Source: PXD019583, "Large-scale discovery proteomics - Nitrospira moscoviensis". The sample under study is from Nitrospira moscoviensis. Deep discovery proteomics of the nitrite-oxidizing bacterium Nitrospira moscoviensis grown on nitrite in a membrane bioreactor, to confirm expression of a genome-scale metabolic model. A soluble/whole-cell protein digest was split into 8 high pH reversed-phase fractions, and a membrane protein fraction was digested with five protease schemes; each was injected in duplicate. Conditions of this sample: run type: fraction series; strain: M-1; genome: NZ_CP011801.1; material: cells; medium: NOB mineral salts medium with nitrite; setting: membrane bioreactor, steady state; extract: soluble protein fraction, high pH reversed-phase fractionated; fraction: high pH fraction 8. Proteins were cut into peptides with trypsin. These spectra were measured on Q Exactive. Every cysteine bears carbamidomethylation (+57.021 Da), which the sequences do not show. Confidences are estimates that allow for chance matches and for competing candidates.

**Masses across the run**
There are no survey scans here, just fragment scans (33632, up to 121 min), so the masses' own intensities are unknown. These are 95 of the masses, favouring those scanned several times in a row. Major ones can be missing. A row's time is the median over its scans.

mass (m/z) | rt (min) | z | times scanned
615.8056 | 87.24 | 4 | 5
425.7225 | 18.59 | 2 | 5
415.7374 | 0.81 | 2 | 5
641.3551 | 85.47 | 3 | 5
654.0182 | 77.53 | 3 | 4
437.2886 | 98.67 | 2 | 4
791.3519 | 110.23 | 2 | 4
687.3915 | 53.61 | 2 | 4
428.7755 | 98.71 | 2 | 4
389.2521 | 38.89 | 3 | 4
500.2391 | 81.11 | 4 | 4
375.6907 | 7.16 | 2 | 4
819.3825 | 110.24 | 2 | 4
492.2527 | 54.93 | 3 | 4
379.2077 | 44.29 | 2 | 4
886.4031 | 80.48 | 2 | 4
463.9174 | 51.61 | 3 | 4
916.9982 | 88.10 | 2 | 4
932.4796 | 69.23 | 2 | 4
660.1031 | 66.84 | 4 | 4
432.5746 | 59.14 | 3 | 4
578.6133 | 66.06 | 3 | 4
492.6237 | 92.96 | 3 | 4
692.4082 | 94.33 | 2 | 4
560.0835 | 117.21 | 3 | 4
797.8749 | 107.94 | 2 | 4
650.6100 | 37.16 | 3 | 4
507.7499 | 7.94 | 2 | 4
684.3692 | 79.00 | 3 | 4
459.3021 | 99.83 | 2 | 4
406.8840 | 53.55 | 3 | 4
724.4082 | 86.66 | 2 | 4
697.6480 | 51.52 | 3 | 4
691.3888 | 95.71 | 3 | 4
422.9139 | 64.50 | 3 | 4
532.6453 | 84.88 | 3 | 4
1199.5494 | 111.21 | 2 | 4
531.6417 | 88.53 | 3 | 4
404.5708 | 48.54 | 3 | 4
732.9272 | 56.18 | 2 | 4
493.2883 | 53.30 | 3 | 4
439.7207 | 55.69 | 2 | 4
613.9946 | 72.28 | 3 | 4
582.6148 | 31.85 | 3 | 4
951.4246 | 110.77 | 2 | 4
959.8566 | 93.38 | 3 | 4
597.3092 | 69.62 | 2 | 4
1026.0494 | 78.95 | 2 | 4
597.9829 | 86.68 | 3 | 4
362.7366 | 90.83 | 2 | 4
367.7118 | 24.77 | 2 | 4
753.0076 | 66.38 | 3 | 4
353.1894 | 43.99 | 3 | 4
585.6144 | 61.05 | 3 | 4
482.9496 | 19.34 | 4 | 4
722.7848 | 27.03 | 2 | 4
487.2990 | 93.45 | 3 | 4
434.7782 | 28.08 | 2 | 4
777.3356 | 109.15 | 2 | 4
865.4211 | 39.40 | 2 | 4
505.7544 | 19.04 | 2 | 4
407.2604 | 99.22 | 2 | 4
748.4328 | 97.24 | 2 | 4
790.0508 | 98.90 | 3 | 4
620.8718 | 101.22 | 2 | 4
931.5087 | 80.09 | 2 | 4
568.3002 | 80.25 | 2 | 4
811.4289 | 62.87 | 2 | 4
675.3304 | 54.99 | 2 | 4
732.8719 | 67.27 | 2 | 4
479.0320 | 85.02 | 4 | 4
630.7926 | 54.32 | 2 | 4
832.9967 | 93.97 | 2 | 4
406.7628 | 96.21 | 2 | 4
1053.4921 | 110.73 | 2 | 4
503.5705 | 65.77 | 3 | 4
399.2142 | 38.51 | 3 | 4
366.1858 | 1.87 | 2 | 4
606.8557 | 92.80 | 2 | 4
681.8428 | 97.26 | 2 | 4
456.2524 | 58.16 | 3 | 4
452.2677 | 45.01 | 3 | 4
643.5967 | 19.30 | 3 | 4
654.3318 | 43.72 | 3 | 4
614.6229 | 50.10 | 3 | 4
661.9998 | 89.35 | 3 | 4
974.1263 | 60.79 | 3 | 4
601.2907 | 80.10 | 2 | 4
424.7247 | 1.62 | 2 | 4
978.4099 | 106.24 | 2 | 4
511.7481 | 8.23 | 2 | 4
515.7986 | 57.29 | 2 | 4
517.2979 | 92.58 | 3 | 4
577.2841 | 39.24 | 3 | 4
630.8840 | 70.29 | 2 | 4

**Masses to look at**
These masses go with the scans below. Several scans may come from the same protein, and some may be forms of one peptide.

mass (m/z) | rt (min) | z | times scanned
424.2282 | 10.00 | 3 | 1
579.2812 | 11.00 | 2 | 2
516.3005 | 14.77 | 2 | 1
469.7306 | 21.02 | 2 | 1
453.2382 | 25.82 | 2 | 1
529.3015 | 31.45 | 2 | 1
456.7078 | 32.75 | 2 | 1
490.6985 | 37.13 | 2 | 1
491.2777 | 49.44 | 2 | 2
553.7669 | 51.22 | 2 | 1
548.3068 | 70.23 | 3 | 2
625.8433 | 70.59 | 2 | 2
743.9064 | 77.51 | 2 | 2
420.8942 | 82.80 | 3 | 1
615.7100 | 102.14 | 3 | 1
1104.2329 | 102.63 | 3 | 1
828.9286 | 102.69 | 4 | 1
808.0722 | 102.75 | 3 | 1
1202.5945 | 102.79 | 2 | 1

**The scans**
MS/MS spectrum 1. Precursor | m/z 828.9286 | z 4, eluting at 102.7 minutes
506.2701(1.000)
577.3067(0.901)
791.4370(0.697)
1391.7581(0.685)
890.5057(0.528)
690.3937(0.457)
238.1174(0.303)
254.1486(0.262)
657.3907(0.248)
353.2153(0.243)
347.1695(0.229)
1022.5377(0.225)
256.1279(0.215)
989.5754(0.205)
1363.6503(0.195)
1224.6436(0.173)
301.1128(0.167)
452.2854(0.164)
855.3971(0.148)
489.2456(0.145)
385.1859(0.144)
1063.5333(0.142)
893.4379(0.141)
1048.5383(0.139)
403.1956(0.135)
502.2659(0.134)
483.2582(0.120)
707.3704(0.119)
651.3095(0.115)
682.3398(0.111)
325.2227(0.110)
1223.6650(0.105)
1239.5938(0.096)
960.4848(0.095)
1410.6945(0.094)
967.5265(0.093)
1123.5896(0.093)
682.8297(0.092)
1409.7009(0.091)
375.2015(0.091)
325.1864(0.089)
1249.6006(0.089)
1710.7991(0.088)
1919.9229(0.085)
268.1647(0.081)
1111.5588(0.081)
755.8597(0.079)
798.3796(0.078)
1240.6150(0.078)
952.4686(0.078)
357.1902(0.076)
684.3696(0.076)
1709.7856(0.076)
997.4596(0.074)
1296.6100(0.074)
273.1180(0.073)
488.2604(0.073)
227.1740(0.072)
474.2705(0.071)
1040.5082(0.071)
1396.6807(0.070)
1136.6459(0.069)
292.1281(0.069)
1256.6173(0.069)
Best match: AQFPSESHLLEGLGENPLPASFVVTLAPSFR selected as M+2
How sure: high
Lower-ranked matches: AQFPSESHLLEGLGEN(+0.98)PLPASFVVTLAPSFR selected as M+1 (very low)
The 1 Da shift has two readings: isotope or deamidation.
Peak identities (best match): 227.1740 [int. LL]; 238.1174 [int. PAS-H2O]; 256.1279 [int. PAS]; 301.1128 [int. GEN]; 325.1864 [int. NPL]; 347.1695 [b3+]; 403.1956 [int. PASF]; 488.2604 [y4-H2O+]; 489.2456 [y4-NH3+]; 502.2659 [int. PASFV]; 506.2701 [y4+]; 577.3067 [y5+]; 651.3095 [int. PSESHL]; 690.3937 [y6+]; 791.4370 [y7+]; 798.3796 [b15++]; 855.3971 [b16++]; 890.5057 [y8+]; 960.4848 [b18++]; 989.5754 [y9+]; 997.4596 [b9+]; 1136.6459 [y10+]; 1223.6650 [y11+]; 1239.5938 [b11+]; 1296.6100 [b12+]; 1391.7581 [y13+]; 1409.7009 [b13+]; 1410.6945 [b13+ 13C]; 1709.7856 [b16+]; 1710.7991 [b16+ 13C]; 1919.9229 [b18+]

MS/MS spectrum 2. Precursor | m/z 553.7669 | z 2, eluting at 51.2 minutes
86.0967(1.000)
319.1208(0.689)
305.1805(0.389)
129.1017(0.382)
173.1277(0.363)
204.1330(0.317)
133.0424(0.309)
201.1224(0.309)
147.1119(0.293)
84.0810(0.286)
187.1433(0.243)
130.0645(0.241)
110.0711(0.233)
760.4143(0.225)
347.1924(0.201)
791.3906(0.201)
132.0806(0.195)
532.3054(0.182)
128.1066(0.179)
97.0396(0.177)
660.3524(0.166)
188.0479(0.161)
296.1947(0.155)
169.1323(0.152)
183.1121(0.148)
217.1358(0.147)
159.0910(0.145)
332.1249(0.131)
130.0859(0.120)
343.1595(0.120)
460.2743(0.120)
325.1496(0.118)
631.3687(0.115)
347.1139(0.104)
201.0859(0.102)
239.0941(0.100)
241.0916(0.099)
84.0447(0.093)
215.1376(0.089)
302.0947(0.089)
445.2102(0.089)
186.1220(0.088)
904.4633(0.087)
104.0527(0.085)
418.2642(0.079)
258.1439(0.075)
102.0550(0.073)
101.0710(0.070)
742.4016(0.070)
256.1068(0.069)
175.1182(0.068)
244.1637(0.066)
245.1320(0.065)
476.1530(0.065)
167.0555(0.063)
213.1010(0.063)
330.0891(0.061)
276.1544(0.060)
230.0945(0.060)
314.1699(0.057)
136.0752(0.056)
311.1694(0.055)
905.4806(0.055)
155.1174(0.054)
Best match: CWEVNLTGK
How sure: very high
Peak identities: 84.0447 [imm. E-H2O]; 84.0810 [imm. K-NH3]; 86.0967 [imm. L/I]; 102.0550 [imm. E]; 129.1017 [y1-H2O+]; 130.0859 [y1-NH3+]; 133.0424 [a1+]; 147.1119 [y1+]; 159.0910 [imm. W]; 186.1220 [y2-H2O+]; 187.1433 [int. LT-CO]; 201.1224 [y4-NH3++]; 204.1330 [y2+]; 215.1376 [int. LT]; 258.1439 [y5-NH3++]; 305.1805 [y3+]; 319.1208 [a2+]; 325.1496 [int. EVN-H2O]; 343.1595 [int. EVN]; 347.1139 [b2+]; 418.2642 [y4+]; 476.1530 [b3+]; 532.3054 [y5+]; 631.3687 [y6+]; 742.4016 [y7-H2O+]; 760.4143 [y7+]
Likely interfering peptide: VTIMAEIAEK (2+), giving 276.1544 [y2+]; 347.1924 [y3+]; 460.2743 [y4+]; 660.3524 [y6+]; 791.3906 [y7+]

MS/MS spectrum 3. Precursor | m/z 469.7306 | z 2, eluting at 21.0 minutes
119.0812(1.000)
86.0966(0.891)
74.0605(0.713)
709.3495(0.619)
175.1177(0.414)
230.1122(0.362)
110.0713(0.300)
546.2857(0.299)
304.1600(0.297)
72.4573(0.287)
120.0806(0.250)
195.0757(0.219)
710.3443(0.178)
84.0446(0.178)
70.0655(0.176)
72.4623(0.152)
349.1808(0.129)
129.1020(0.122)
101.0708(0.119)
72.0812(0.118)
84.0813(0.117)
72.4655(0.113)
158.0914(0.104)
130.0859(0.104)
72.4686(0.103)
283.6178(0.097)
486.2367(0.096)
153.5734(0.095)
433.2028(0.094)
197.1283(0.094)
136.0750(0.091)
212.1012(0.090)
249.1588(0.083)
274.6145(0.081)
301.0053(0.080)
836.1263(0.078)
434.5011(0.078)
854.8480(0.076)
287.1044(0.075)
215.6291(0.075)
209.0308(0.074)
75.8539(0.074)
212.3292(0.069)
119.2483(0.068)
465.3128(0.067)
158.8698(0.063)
Best match: TQYLEER
How sure: very high
Peak identities: 74.0605 [a1+]; 84.0446 [imm. E-H2O]; 86.0966 [imm. L/I]; 101.0708 [imm. Q]; 136.0750 [imm. Y]; 158.0914 [y1-NH3+]; 175.1177 [y1+]; 212.1012 [b2-H2O+]; 230.1122 [b2+]; 304.1600 [y2+]; 433.2028 [y3+]; 546.2857 [y4+]; 709.3495 [y5+]

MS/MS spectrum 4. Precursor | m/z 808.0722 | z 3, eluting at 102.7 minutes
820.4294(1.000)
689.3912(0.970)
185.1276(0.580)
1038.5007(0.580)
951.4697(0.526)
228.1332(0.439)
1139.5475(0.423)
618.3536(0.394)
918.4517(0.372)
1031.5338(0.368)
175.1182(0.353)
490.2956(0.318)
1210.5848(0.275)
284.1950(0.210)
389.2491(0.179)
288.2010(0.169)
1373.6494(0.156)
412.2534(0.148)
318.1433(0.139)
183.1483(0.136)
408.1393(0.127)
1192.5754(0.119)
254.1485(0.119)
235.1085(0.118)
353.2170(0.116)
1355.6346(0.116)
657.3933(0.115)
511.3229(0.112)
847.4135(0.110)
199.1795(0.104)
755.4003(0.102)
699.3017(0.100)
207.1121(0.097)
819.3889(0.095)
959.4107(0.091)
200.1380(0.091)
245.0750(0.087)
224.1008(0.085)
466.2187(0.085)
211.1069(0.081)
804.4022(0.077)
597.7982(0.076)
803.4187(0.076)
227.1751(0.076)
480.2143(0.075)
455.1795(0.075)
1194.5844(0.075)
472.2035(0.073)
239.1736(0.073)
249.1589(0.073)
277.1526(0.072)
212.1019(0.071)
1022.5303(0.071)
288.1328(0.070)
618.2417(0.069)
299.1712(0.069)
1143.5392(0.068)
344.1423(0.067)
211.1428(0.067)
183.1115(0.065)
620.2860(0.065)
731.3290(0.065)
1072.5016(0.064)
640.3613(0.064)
Best match: AIVQVEDYLYATSM(+15.99)MAQTTLR selected as M+2
How sure: high
Peak identities: 175.1182 [y1+]; 185.1276 [b2+]; 200.1380 [int. VQ-CO]; 207.1121 [int. YA-CO]; 228.1332 [int. VQ]; 235.1085 [int. YA]; 245.0750 [int. ED]; 249.1589 [int. YL-CO]; 277.1526 [int. YL]; 284.1950 [b3+]; 288.2010 [y2+]; 344.1423 [int. VED]; 389.2491 [y3+]; 408.1393 [int. EDY]; 412.2534 [b4+]; 472.2035 [int. QVED]; 490.2956 [y4+]; 511.3229 [b5+]; 618.3536 [y5+]; 640.3613 [b6+]; 689.3912 [y6+]; 820.4294 [y7+]; 918.4517 [b8+]; 1031.5338 [b9+]; 1210.5848 [parent++]

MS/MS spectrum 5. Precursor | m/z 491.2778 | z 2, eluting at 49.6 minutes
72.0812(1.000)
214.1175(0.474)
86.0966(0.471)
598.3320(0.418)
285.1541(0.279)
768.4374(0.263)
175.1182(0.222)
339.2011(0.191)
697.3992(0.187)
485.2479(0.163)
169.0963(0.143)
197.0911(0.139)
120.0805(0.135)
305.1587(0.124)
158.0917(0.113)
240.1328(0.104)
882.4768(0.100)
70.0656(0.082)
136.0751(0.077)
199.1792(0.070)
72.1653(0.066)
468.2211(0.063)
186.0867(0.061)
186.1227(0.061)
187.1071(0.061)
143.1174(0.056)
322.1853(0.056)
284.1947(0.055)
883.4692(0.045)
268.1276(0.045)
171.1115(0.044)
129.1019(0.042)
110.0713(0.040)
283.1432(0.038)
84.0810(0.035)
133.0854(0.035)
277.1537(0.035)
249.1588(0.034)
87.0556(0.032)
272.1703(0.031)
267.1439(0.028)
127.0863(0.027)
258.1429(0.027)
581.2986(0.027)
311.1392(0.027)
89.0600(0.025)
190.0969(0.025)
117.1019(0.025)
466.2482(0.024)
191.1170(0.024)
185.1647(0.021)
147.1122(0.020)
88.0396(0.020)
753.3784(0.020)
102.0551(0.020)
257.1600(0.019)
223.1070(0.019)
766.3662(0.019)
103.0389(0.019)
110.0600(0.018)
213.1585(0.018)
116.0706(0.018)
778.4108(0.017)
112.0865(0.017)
Best match: VNAVIYFR
How sure: very high
Peak identities: 72.0812 [imm. V]; 86.0966 [imm. L/I]; 87.0556 [imm. N]; 112.0865 [imm. R-NH3]; 120.0805 [imm. F]; 136.0751 [imm. Y]; 143.1174 [int. AV-CO]; 158.0917 [y1-NH3+]; 171.1115 [int. AV]; 175.1182 [y1+]; 185.1647 [int. VI-CO]; 186.0867 [int. NA]; 186.1227 [a2+]; 197.0911 [b2-NH3+]; 213.1585 [int. VI]; 214.1175 [b2+]; 249.1588 [int. IY-CO]; 257.1600 [a3+]; 267.1439 [b3-H2O+]; 268.1276 [b3-NH3+]; 277.1537 [int. IY]; 283.1432 [int. YF-CO]; 284.1947 [int. AVI]; 285.1541 [b3+]; 305.1587 [y2-NH3+]; 311.1392 [int. YF]; 322.1853 [y2+]; 468.2211 [y3-NH3+]; 485.2479 [y3+]; 598.3320 [y4+]; 697.3992 [y5+]; 768.4374 [y6+]; 882.4768 [y7+]

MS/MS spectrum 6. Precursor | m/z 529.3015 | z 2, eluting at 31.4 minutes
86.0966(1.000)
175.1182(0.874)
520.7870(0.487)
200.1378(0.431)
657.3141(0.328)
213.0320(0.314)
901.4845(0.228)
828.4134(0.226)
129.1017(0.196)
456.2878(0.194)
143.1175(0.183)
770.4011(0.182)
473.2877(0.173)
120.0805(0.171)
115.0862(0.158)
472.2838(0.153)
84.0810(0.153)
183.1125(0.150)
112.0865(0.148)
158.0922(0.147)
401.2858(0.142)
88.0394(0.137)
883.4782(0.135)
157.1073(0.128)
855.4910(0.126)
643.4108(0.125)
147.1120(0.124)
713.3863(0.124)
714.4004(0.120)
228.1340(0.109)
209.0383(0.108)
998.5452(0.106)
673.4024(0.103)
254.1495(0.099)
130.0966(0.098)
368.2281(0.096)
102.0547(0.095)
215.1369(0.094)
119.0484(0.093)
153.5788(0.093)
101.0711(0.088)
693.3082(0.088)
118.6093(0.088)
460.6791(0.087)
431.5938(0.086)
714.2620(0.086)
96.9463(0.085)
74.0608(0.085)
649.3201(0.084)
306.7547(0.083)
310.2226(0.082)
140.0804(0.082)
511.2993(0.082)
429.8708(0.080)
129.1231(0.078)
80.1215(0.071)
Best match: REEIEILR
How sure: very high
Peak identities: 86.0966 [imm. L/I]; 102.0547 [imm. E]; 112.0865 [imm. R-NH3]; 157.1073 [y1-H2O+]; 158.0922 [y1-NH3+]; 175.1182 [y1+]; 401.2858 [y3+]; 520.7870 [parent-NH3++]; 643.4108 [y5+]; 657.3141 [b5+]; 770.4011 [b6+]; 855.4910 [a7+]; 883.4782 [b7+]

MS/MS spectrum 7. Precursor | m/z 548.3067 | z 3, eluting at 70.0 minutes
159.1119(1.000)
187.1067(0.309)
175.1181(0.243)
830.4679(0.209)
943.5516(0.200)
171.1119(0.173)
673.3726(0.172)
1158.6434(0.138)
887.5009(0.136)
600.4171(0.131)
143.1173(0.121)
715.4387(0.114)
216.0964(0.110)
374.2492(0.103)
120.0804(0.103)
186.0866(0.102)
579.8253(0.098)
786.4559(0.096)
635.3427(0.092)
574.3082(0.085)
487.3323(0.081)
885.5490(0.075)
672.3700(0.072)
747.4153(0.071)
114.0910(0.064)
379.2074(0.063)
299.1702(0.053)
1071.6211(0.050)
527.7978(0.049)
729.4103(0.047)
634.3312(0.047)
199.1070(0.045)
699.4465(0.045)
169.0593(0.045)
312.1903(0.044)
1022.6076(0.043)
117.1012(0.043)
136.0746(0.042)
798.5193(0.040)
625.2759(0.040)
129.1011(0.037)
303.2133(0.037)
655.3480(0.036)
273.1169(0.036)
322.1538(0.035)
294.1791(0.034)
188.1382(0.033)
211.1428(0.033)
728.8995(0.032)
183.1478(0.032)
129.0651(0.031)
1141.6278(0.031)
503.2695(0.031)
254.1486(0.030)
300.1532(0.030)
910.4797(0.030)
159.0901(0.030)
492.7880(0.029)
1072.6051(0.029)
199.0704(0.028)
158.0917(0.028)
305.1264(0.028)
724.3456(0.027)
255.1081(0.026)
Best match: SVLGQSQLDDLLAKR
How sure: very high
Peak identities: 143.1173 [int. LG-CO]; 158.0917 [y1-NH3+]; 159.1119 [a2+]; 171.1119 [int. LG]; 175.1181 [y1+]; 186.0866 [int. GQ]; 187.1067 [b2+]; 216.0964 [int. QS]; 255.1081 [int. GQS-H2O]; 273.1169 [int. GQS]; 299.1702 [int. LGQ]; 303.2133 [y2+]; 374.2492 [y3+]; 487.3323 [y4+]; 527.7978 [y9-NH3++]; 579.8253 [y10++]; 600.4171 [y5+]; 635.3427 [y11-NH3++]; 672.3700 [y12++]; 715.4387 [y6+]; 728.8995 [y13++]; 830.4679 [y7+]; 943.5516 [y8+]; 1158.6434 [y10+]

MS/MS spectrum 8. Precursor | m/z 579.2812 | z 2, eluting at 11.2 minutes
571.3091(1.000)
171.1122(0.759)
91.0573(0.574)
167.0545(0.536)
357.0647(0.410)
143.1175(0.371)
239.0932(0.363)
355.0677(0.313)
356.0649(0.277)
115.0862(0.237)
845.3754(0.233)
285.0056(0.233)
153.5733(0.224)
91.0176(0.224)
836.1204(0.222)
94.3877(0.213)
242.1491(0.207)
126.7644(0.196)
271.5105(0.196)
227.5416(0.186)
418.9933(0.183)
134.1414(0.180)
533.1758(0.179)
Best match: VAAANCPPTEK
How sure: high
Peak identities: 143.1175 [a2+]; 171.1122 [b2+]; 242.1491 [b3+]; 571.3091 [y5+]; 845.3754 [y7+]

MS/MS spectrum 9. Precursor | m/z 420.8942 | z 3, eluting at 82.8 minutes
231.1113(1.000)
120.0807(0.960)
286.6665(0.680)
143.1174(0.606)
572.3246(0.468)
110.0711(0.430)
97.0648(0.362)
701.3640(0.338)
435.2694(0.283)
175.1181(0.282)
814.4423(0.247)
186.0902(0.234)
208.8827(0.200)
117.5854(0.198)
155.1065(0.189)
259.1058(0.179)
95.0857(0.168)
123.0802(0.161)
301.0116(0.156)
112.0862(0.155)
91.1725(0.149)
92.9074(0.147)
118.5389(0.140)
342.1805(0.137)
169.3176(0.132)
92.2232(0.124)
Best match: EFGLLEHFLR
How sure: very high
Peak identities: 110.0711 [imm. H]; 112.0862 [imm. R-NH3]; 120.0807 [imm. F]; 175.1181 [y1+]; 259.1058 [b2-H2O+]; 286.6665 [y4++]; 342.1805 [y5-H2O++]; 435.2694 [y3+]; 572.3246 [y4+]; 701.3640 [y5+]; 814.4423 [y6+]

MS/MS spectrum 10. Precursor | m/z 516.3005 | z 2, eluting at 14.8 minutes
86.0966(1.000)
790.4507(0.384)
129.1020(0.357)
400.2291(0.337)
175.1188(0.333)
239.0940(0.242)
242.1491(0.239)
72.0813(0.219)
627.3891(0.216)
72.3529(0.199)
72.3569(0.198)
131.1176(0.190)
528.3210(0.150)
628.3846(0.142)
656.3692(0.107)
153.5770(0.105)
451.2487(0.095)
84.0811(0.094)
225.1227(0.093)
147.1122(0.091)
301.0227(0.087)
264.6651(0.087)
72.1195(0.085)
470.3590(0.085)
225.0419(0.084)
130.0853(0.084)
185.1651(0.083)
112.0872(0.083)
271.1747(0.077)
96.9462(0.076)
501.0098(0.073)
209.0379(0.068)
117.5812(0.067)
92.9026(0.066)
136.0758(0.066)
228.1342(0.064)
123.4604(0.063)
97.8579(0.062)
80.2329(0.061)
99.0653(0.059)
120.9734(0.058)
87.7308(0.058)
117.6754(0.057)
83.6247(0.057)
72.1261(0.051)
Best match: IQYVKPAGR
How sure: very high
Peak identities: 72.0813 [imm. V]; 84.0811 [imm. K-NH3]; 86.0966 [imm. L/I]; 112.0872 [imm. R-NH3]; 136.0758 [imm. Y]; 175.1188 [y1+]; 225.1227 [b2-NH3+]; 242.1491 [b2+]; 264.6651 [y5++]; 400.2291 [y4+]; 451.2487 [y8-NH3++]; 528.3210 [y5+]; 627.3891 [y6+]; 790.4507 [y7+]

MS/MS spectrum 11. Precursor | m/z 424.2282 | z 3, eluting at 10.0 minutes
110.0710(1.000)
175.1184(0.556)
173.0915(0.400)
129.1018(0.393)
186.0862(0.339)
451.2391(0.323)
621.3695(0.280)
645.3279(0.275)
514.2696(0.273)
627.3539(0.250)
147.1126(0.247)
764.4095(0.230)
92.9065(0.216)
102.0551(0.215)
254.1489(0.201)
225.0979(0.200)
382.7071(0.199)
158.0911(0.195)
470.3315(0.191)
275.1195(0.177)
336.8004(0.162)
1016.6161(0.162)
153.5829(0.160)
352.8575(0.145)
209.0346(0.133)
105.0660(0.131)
Best match: ANLAHHITHTR
How sure: very high
Peak identities: 110.0710 [imm. H]; 158.0911 [a2+]; 175.1184 [y1+]; 186.0862 [b2+]; 382.7071 [y6++]; 451.2391 [y7++]; 514.2696 [y4+]; 627.3539 [y5+]; 764.4095 [y6+]

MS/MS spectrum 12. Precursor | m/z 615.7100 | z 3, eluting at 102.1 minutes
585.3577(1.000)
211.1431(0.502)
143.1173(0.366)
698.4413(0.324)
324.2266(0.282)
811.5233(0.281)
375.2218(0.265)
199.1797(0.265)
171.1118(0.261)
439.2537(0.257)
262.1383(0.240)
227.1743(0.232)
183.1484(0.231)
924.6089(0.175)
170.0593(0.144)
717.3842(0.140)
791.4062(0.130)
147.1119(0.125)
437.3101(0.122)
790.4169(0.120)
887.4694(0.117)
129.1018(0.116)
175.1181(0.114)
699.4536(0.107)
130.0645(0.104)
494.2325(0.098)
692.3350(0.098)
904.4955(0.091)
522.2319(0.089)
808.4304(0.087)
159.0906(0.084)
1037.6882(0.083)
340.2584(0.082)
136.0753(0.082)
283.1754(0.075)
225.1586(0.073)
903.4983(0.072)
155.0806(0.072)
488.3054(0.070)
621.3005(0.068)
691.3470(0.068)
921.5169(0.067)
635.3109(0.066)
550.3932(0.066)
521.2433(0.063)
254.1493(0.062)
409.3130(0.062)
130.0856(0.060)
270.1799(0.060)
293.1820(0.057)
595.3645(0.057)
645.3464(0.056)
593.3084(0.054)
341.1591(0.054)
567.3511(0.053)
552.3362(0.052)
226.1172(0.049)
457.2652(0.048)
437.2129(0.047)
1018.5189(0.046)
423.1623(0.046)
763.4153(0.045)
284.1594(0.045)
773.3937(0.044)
Best match: GLVGGNGPGVIILLPLIDK
How sure: very high
Peak identities: 129.1018 [y1-H2O+]; 130.0856 [y1-NH3+]; 143.1173 [a2+]; 147.1119 [y1+]; 155.0806 [int. GP]; 171.1118 [b2+]; 183.1484 [int. LP-CO]; 199.1797 [int. II-CO]; 211.1431 [int. LP]; 227.1743 [int. II]; 254.1493 [int. PGV]; 262.1383 [y2+]; 270.1799 [b3+]; 293.1820 [y5++]; 324.2266 [int. LLP]; 340.2584 [int. IIL]; 375.2218 [y3+]; 437.3101 [int. ILLP]; 439.2537 [int. PLID]; 488.3054 [y4+]; 567.3511 [y5-H2O+]; 585.3577 [y5+]; 635.3109 [b8-NH3+]; 691.3470 [b9-H2O+]; 692.3350 [b9-NH3+]; 698.4413 [y6+]; 790.4169 [b10-H2O+]; 791.4062 [b10-NH3+]; 808.4304 [b10+]; 811.5233 [y7+]; 903.4983 [b11-H2O+]; 921.5169 [b11+]; 924.6089 [y8+]; 1037.6882 [y9+]

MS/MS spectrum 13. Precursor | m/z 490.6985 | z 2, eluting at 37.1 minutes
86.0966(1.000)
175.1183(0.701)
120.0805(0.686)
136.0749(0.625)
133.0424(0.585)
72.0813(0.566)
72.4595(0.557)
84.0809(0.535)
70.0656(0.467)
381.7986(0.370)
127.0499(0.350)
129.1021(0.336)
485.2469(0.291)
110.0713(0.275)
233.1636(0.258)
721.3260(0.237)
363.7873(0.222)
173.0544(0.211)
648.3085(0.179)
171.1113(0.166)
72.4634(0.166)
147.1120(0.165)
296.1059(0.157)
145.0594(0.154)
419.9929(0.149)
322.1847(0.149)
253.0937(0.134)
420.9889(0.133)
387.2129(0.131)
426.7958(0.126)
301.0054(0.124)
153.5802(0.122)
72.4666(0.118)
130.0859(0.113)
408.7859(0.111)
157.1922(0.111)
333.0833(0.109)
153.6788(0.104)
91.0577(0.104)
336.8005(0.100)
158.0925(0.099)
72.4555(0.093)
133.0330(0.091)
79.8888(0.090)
Best match: GDCYYFR
How sure: very high
Peak identities: 120.0805 [imm. F]; 133.0424 [imm. C(cam)]; 136.0749 [imm. Y]; 145.0594 [a2+]; 158.0925 [y1-NH3+]; 173.0544 [b2+]; 175.1183 [y1+]; 322.1847 [y2+]; 333.0833 [b3+]; 485.2469 [y3+]; 648.3085 [y4+]

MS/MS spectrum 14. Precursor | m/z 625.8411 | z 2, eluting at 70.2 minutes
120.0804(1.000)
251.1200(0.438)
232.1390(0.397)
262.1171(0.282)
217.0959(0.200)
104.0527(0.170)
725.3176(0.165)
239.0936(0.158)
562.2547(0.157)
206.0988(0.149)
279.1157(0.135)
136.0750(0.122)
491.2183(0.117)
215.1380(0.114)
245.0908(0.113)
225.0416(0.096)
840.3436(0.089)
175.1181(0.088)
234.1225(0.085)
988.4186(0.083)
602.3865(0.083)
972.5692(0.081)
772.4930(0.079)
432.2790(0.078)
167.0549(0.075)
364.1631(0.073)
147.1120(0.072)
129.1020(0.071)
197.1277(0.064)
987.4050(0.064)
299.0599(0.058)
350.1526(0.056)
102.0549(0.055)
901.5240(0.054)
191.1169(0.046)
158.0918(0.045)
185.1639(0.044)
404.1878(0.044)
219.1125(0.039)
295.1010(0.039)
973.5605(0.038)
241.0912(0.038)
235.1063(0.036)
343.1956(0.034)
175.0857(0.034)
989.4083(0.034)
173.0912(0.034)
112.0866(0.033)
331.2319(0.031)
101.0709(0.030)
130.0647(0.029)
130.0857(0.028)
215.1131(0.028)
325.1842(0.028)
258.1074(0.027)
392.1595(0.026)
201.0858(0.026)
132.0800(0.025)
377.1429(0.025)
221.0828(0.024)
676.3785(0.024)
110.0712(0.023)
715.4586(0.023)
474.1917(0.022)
Best match: MFAEGIGITALK
How sure: very high
Peak identities: 102.0549 [imm. E]; 104.0527 [imm. M]; 120.0804 [imm. F]; 129.1020 [y1-H2O+]; 130.0857 [y1-NH3+]; 147.1120 [y1+]; 251.1200 [a2+]; 258.1074 [int. AEG]; 279.1157 [b2+]; 331.2319 [y3+]; 343.1956 [int. GITA]; 350.1526 [b3+]; 432.2790 [y4+]; 602.3865 [y6+]; 715.4586 [y7+]; 772.4930 [y8+]; 901.5240 [y9+]; 972.5692 [y10+]

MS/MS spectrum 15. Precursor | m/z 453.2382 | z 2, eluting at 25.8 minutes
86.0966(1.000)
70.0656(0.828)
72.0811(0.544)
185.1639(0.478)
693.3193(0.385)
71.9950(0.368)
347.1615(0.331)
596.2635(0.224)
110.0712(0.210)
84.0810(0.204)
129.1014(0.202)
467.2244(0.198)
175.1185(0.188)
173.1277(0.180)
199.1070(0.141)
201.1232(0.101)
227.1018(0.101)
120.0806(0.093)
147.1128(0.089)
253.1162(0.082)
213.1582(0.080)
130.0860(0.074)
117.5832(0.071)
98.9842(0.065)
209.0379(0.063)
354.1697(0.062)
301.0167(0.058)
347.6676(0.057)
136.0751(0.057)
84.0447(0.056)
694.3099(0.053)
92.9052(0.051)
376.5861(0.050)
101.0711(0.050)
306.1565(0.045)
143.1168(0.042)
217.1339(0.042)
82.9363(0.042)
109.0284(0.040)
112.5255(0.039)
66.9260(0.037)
Best match: VLPEYER
How sure: very high
Peak identities: 70.0656 [imm. P]; 72.0811 [imm. V]; 84.0447 [imm. E-H2O]; 86.0966 [imm. L/I]; 136.0751 [imm. Y]; 175.1185 [y1+]; 185.1639 [a2+]; 199.1070 [int. PE-CO]; 213.1582 [b2+]; 227.1018 [int. PE]; 347.1615 [y5++]; 467.2244 [y3+]; 596.2635 [y4+]; 693.3193 [y5+]

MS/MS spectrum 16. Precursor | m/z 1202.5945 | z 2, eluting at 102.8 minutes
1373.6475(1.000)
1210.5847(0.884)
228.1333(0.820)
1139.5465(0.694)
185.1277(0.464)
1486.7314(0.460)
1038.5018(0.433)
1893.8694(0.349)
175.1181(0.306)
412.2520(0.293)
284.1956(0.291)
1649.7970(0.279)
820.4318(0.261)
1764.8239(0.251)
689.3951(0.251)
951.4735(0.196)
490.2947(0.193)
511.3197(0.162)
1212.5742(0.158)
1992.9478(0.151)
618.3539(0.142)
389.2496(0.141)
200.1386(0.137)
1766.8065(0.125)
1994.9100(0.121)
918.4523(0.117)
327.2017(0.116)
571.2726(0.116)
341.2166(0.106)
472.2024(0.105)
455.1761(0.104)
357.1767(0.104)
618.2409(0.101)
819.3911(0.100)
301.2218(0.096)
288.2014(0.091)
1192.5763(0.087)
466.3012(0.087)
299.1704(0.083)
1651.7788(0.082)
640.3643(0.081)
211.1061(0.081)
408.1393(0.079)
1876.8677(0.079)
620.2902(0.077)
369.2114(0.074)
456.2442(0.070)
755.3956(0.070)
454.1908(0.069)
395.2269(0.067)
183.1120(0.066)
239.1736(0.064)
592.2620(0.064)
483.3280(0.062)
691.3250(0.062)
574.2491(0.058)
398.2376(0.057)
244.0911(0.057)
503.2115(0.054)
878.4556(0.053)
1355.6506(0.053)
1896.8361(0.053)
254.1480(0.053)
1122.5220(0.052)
Best match: AIVQVEDYLYATSMMAQTTLR
How sure: very high
Peak identities: 175.1181 [y1+]; 185.1277 [b2+]; 200.1386 [int. VQ-CO]; 228.1333 [int. VQ]; 284.1956 [b3+]; 288.2014 [y2+]; 327.2017 [int. VQV]; 341.2166 [int. IVQ]; 357.1767 [int. QVE]; 389.2496 [y3+]; 395.2269 [b4-NH3+]; 408.1393 [int. EDY]; 412.2520 [b4+]; 456.2442 [int. VQVE]; 472.2024 [int. QVED]; 483.3280 [a5+]; 490.2947 [y4+]; 511.3197 [b5+]; 618.3539 [y5+]; 640.3643 [b6+]; 689.3951 [y6+]; 755.3956 [b7+]; 820.4318 [y7+]; 918.4523 [b8+]; 951.4735 [y8+]; 1038.5018 [y9+]; 1122.5220 [y10-NH3+]; 1139.5465 [y10+]; 1192.5763 [y11-H2O+]; 1210.5847 [y11+]; 1355.6506 [y12-H2O+]; 1373.6475 [y12+]; 1486.7314 [y13+]; 1649.7970 [y14+]; 1764.8239 [y15+]; 1893.8694 [y16+]; 1992.9478 [y17+]

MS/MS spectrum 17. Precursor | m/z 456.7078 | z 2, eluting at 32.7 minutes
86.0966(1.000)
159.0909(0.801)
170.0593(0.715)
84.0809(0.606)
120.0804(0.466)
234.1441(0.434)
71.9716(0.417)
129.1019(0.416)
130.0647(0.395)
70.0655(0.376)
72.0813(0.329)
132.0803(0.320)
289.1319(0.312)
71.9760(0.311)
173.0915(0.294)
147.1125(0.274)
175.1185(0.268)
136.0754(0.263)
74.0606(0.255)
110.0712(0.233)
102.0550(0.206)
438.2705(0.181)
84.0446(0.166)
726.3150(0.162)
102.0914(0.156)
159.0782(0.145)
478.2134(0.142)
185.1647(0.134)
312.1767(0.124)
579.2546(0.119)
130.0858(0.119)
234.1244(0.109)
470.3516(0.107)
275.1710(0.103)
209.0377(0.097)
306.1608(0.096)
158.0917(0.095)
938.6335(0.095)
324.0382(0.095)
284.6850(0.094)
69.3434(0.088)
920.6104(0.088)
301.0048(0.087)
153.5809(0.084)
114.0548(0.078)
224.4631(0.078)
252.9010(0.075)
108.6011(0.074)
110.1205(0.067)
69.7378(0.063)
Best match: WFTDESK
How sure: high
Peak identities: 74.0606 [imm. T]; 84.0446 [imm. E-H2O]; 84.0809 [imm. K-NH3]; 102.0550 [imm. E]; 120.0804 [imm. F]; 129.1019 [y1-H2O+]; 130.0858 [y1-NH3+]; 147.1125 [y1+]; 159.0909 [imm. W]; 234.1441 [y2+]; 306.1608 [a2+]; 478.2134 [y4+]; 579.2546 [y5+]

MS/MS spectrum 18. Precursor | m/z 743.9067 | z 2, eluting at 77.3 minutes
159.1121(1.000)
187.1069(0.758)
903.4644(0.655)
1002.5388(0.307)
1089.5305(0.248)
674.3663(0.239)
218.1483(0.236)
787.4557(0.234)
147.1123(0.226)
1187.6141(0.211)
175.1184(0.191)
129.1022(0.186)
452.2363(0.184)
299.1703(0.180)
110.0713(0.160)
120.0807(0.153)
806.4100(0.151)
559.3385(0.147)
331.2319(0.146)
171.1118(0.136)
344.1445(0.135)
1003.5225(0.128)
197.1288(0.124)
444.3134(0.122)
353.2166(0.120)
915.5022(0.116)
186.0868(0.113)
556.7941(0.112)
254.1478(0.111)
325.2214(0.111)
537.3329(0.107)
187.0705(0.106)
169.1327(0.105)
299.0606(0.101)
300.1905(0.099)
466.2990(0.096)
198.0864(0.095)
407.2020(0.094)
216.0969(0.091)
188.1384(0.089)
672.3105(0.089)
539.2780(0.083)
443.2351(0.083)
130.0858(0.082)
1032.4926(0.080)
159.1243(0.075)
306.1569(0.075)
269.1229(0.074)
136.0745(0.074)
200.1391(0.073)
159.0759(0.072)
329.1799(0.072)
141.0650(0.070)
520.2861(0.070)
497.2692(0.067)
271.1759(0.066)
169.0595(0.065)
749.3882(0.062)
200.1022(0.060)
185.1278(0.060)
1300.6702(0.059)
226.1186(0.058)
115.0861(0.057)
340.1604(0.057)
Compared with scan 7, the neutral mass is about 156.10 Da lighter. Recurring here: scan 7's b2+. Shifted by that mass: scan 7's y2+ to 147.1123 (y1+ here), y3+ to 218.1483 (y2+ here), y4+ to 331.2319 (y3+ here), y5+ to 444.3134 (y4+ here), y6+ to 559.3385 (y5+ here).
Best match: SVLGQSQLDDLLAK
How sure: very high
Peak identities: 129.1022 [y1-H2O+]; 130.0858 [y1-NH3+]; 147.1123 [y1+]; 159.1121 [a2+]; 171.1118 [int. LG]; 185.1278 [int. LA]; 186.0868 [int. GQ]; 187.1069 [b2+]; 198.0864 [int. QS-H2O]; 200.1391 [y2-H2O+]; 216.0969 [int. QS]; 218.1483 [y2+]; 299.1703 [int. LGQ]; 300.1905 [b3+]; 329.1799 [int. SQL]; 331.2319 [y3+]; 344.1445 [int. LDD]; 444.3134 [y4+]; 556.7941 [y10-H2O++]; 559.3385 [y5+]; 674.3663 [y6+]; 787.4557 [y7+]; 915.5022 [y8+]; 1002.5388 [y9+]; 1187.6141 [y11+]

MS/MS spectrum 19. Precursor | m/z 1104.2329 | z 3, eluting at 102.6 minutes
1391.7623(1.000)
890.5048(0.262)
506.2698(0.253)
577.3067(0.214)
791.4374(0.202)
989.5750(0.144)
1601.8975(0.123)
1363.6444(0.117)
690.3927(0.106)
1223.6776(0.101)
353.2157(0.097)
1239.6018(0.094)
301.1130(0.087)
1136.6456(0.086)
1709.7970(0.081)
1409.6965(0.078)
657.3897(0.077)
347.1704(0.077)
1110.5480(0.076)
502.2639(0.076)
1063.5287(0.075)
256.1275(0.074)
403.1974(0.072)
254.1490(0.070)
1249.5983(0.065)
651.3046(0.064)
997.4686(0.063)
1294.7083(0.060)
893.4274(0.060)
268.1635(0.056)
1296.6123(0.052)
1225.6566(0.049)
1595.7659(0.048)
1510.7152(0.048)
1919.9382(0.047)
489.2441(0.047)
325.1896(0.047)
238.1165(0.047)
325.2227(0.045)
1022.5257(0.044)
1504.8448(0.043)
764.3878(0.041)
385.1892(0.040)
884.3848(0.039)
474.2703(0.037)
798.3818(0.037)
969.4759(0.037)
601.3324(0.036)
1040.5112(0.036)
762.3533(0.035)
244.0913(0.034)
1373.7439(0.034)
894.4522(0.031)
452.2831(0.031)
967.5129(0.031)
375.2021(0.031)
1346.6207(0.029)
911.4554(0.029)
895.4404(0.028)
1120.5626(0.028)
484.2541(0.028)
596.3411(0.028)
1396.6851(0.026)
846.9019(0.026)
Best match: AQFPSESHLLEGLGENPLPASFVVTLAPSFR
How sure: very high
Peak identities: 238.1165 [int. PAS-H2O]; 244.0913 [int. EN]; 256.1275 [int. PAS]; 301.1130 [int. GEN]; 347.1704 [b3+]; 403.1974 [int. PASF]; 489.2441 [y4-NH3+]; 502.2639 [int. PASFV]; 506.2698 [y4+]; 577.3067 [y5+]; 601.3324 [int. PASFVV]; 651.3046 [int. PSESHL]; 690.3927 [y6+]; 791.4374 [y7+]; 798.3818 [b15++]; 846.9019 [b16-NH3++]; 884.3848 [b8+]; 890.5048 [y8+]; 969.4759 [a9+]; 989.5750 [y9+]; 997.4686 [b9+]; 1110.5480 [b10+]; 1136.6456 [y10+]; 1223.6776 [y11+]; 1239.6018 [b11+]; 1294.7083 [y12+]; 1296.6123 [b12+]; 1373.7439 [y13-H2O+]; 1391.7623 [y13+]; 1409.6965 [b13+]; 1504.8448 [y14+]; 1595.7659 [b15+]; 1601.8975 [y15+]; 1709.7970 [b16+]; 1919.9382 [b18+]

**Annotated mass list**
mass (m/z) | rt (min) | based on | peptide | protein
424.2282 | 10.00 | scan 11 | ANLAHHITHTR | Uncharacterized protein (A0A0K2GBI1)
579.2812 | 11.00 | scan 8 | VAAANCPPTEK | Uncharacterized protein (A0A0K2GB31)
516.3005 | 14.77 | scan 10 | IQYVKPAGR | Uncharacterized protein (A0A0K2GBI1)
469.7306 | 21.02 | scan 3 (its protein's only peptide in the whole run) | TQYLEER | ybgC (rests on one peptide)
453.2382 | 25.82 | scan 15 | VLPEYER | Protein QmcA (A0A0K2G754)
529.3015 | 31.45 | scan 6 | REEIEILR | Cell division protein FtsX (A0A0K2GH69)
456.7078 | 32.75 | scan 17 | WFTDESK | Uncharacterized protein (A0A0K2GB31)
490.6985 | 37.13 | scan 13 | GDCYYFR | Uncharacterized protein (A0A0K2GB31)
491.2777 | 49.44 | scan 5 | VNAVIYFR | Protein QmcA (A0A0K2G754)
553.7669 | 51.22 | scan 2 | CWEVNLTGK | Uncharacterized protein (A0A0K2GB31)
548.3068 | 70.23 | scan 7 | SVLGQSQLDDLLAKR | Protein QmcA (A0A0K2G754)
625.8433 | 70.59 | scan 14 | MFAEGIGITALK | Uncharacterized protein (A0A0K2GB31)
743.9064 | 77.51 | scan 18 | SVLGQSQLDDLLAK | Protein QmcA (A0A0K2G754)
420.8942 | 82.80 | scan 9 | EFGLLEHFLR | phoP
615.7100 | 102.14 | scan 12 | GLVGGNGPGVIILLPLIDK | Protein QmcA (A0A0K2G754)
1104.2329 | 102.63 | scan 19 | AQFPSESHLLEGLGENPLPASFVVTLAPSFR | Cell division protein FtsX (A0A0K2GH69)
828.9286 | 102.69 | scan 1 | AQFPSESHLLEGLGENPLPASFVVTLAPSFR selected as M+2 | Cell division protein FtsX (A0A0K2GH69)
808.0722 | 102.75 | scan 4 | AIVQVEDYLYATSM(+15.99)MAQTTLR selected as M+2 | Protein QmcA (A0A0K2G754)
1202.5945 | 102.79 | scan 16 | AIVQVEDYLYATSMMAQTTLR | Protein QmcA (A0A0K2G754)

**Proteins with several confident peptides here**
- Scans 1, 6 and 19: 2 peptides of Cell division protein FtsX (NITMOv2_3560, A0A0K2GH69). These scans cover residues 102-132 and 201-208 of its 299 residues.
- Scans 2, 8, 13, 14 and 17: 5 peptides of Uncharacterized protein (NITMOv2_1370, A0A0K2GB31). These scans cover residues 67-73 and 192-230 of its 232 residues.
- Scans 4, 5, 7, 12, 15, 16 and 18: 6 peptides of Protein QmcA (NITMOv2_0375, A0A0K2G754). These scans cover residues 22-28, 40-58, 86-93 and 100-135 of its 254 residues.
- Scans 10 and 11: 2 peptides of Uncharacterized protein (NITMOv2_1890, A0A0K2GBI1). These scans cover residues 56-66 and 97-105 of its 203 residues.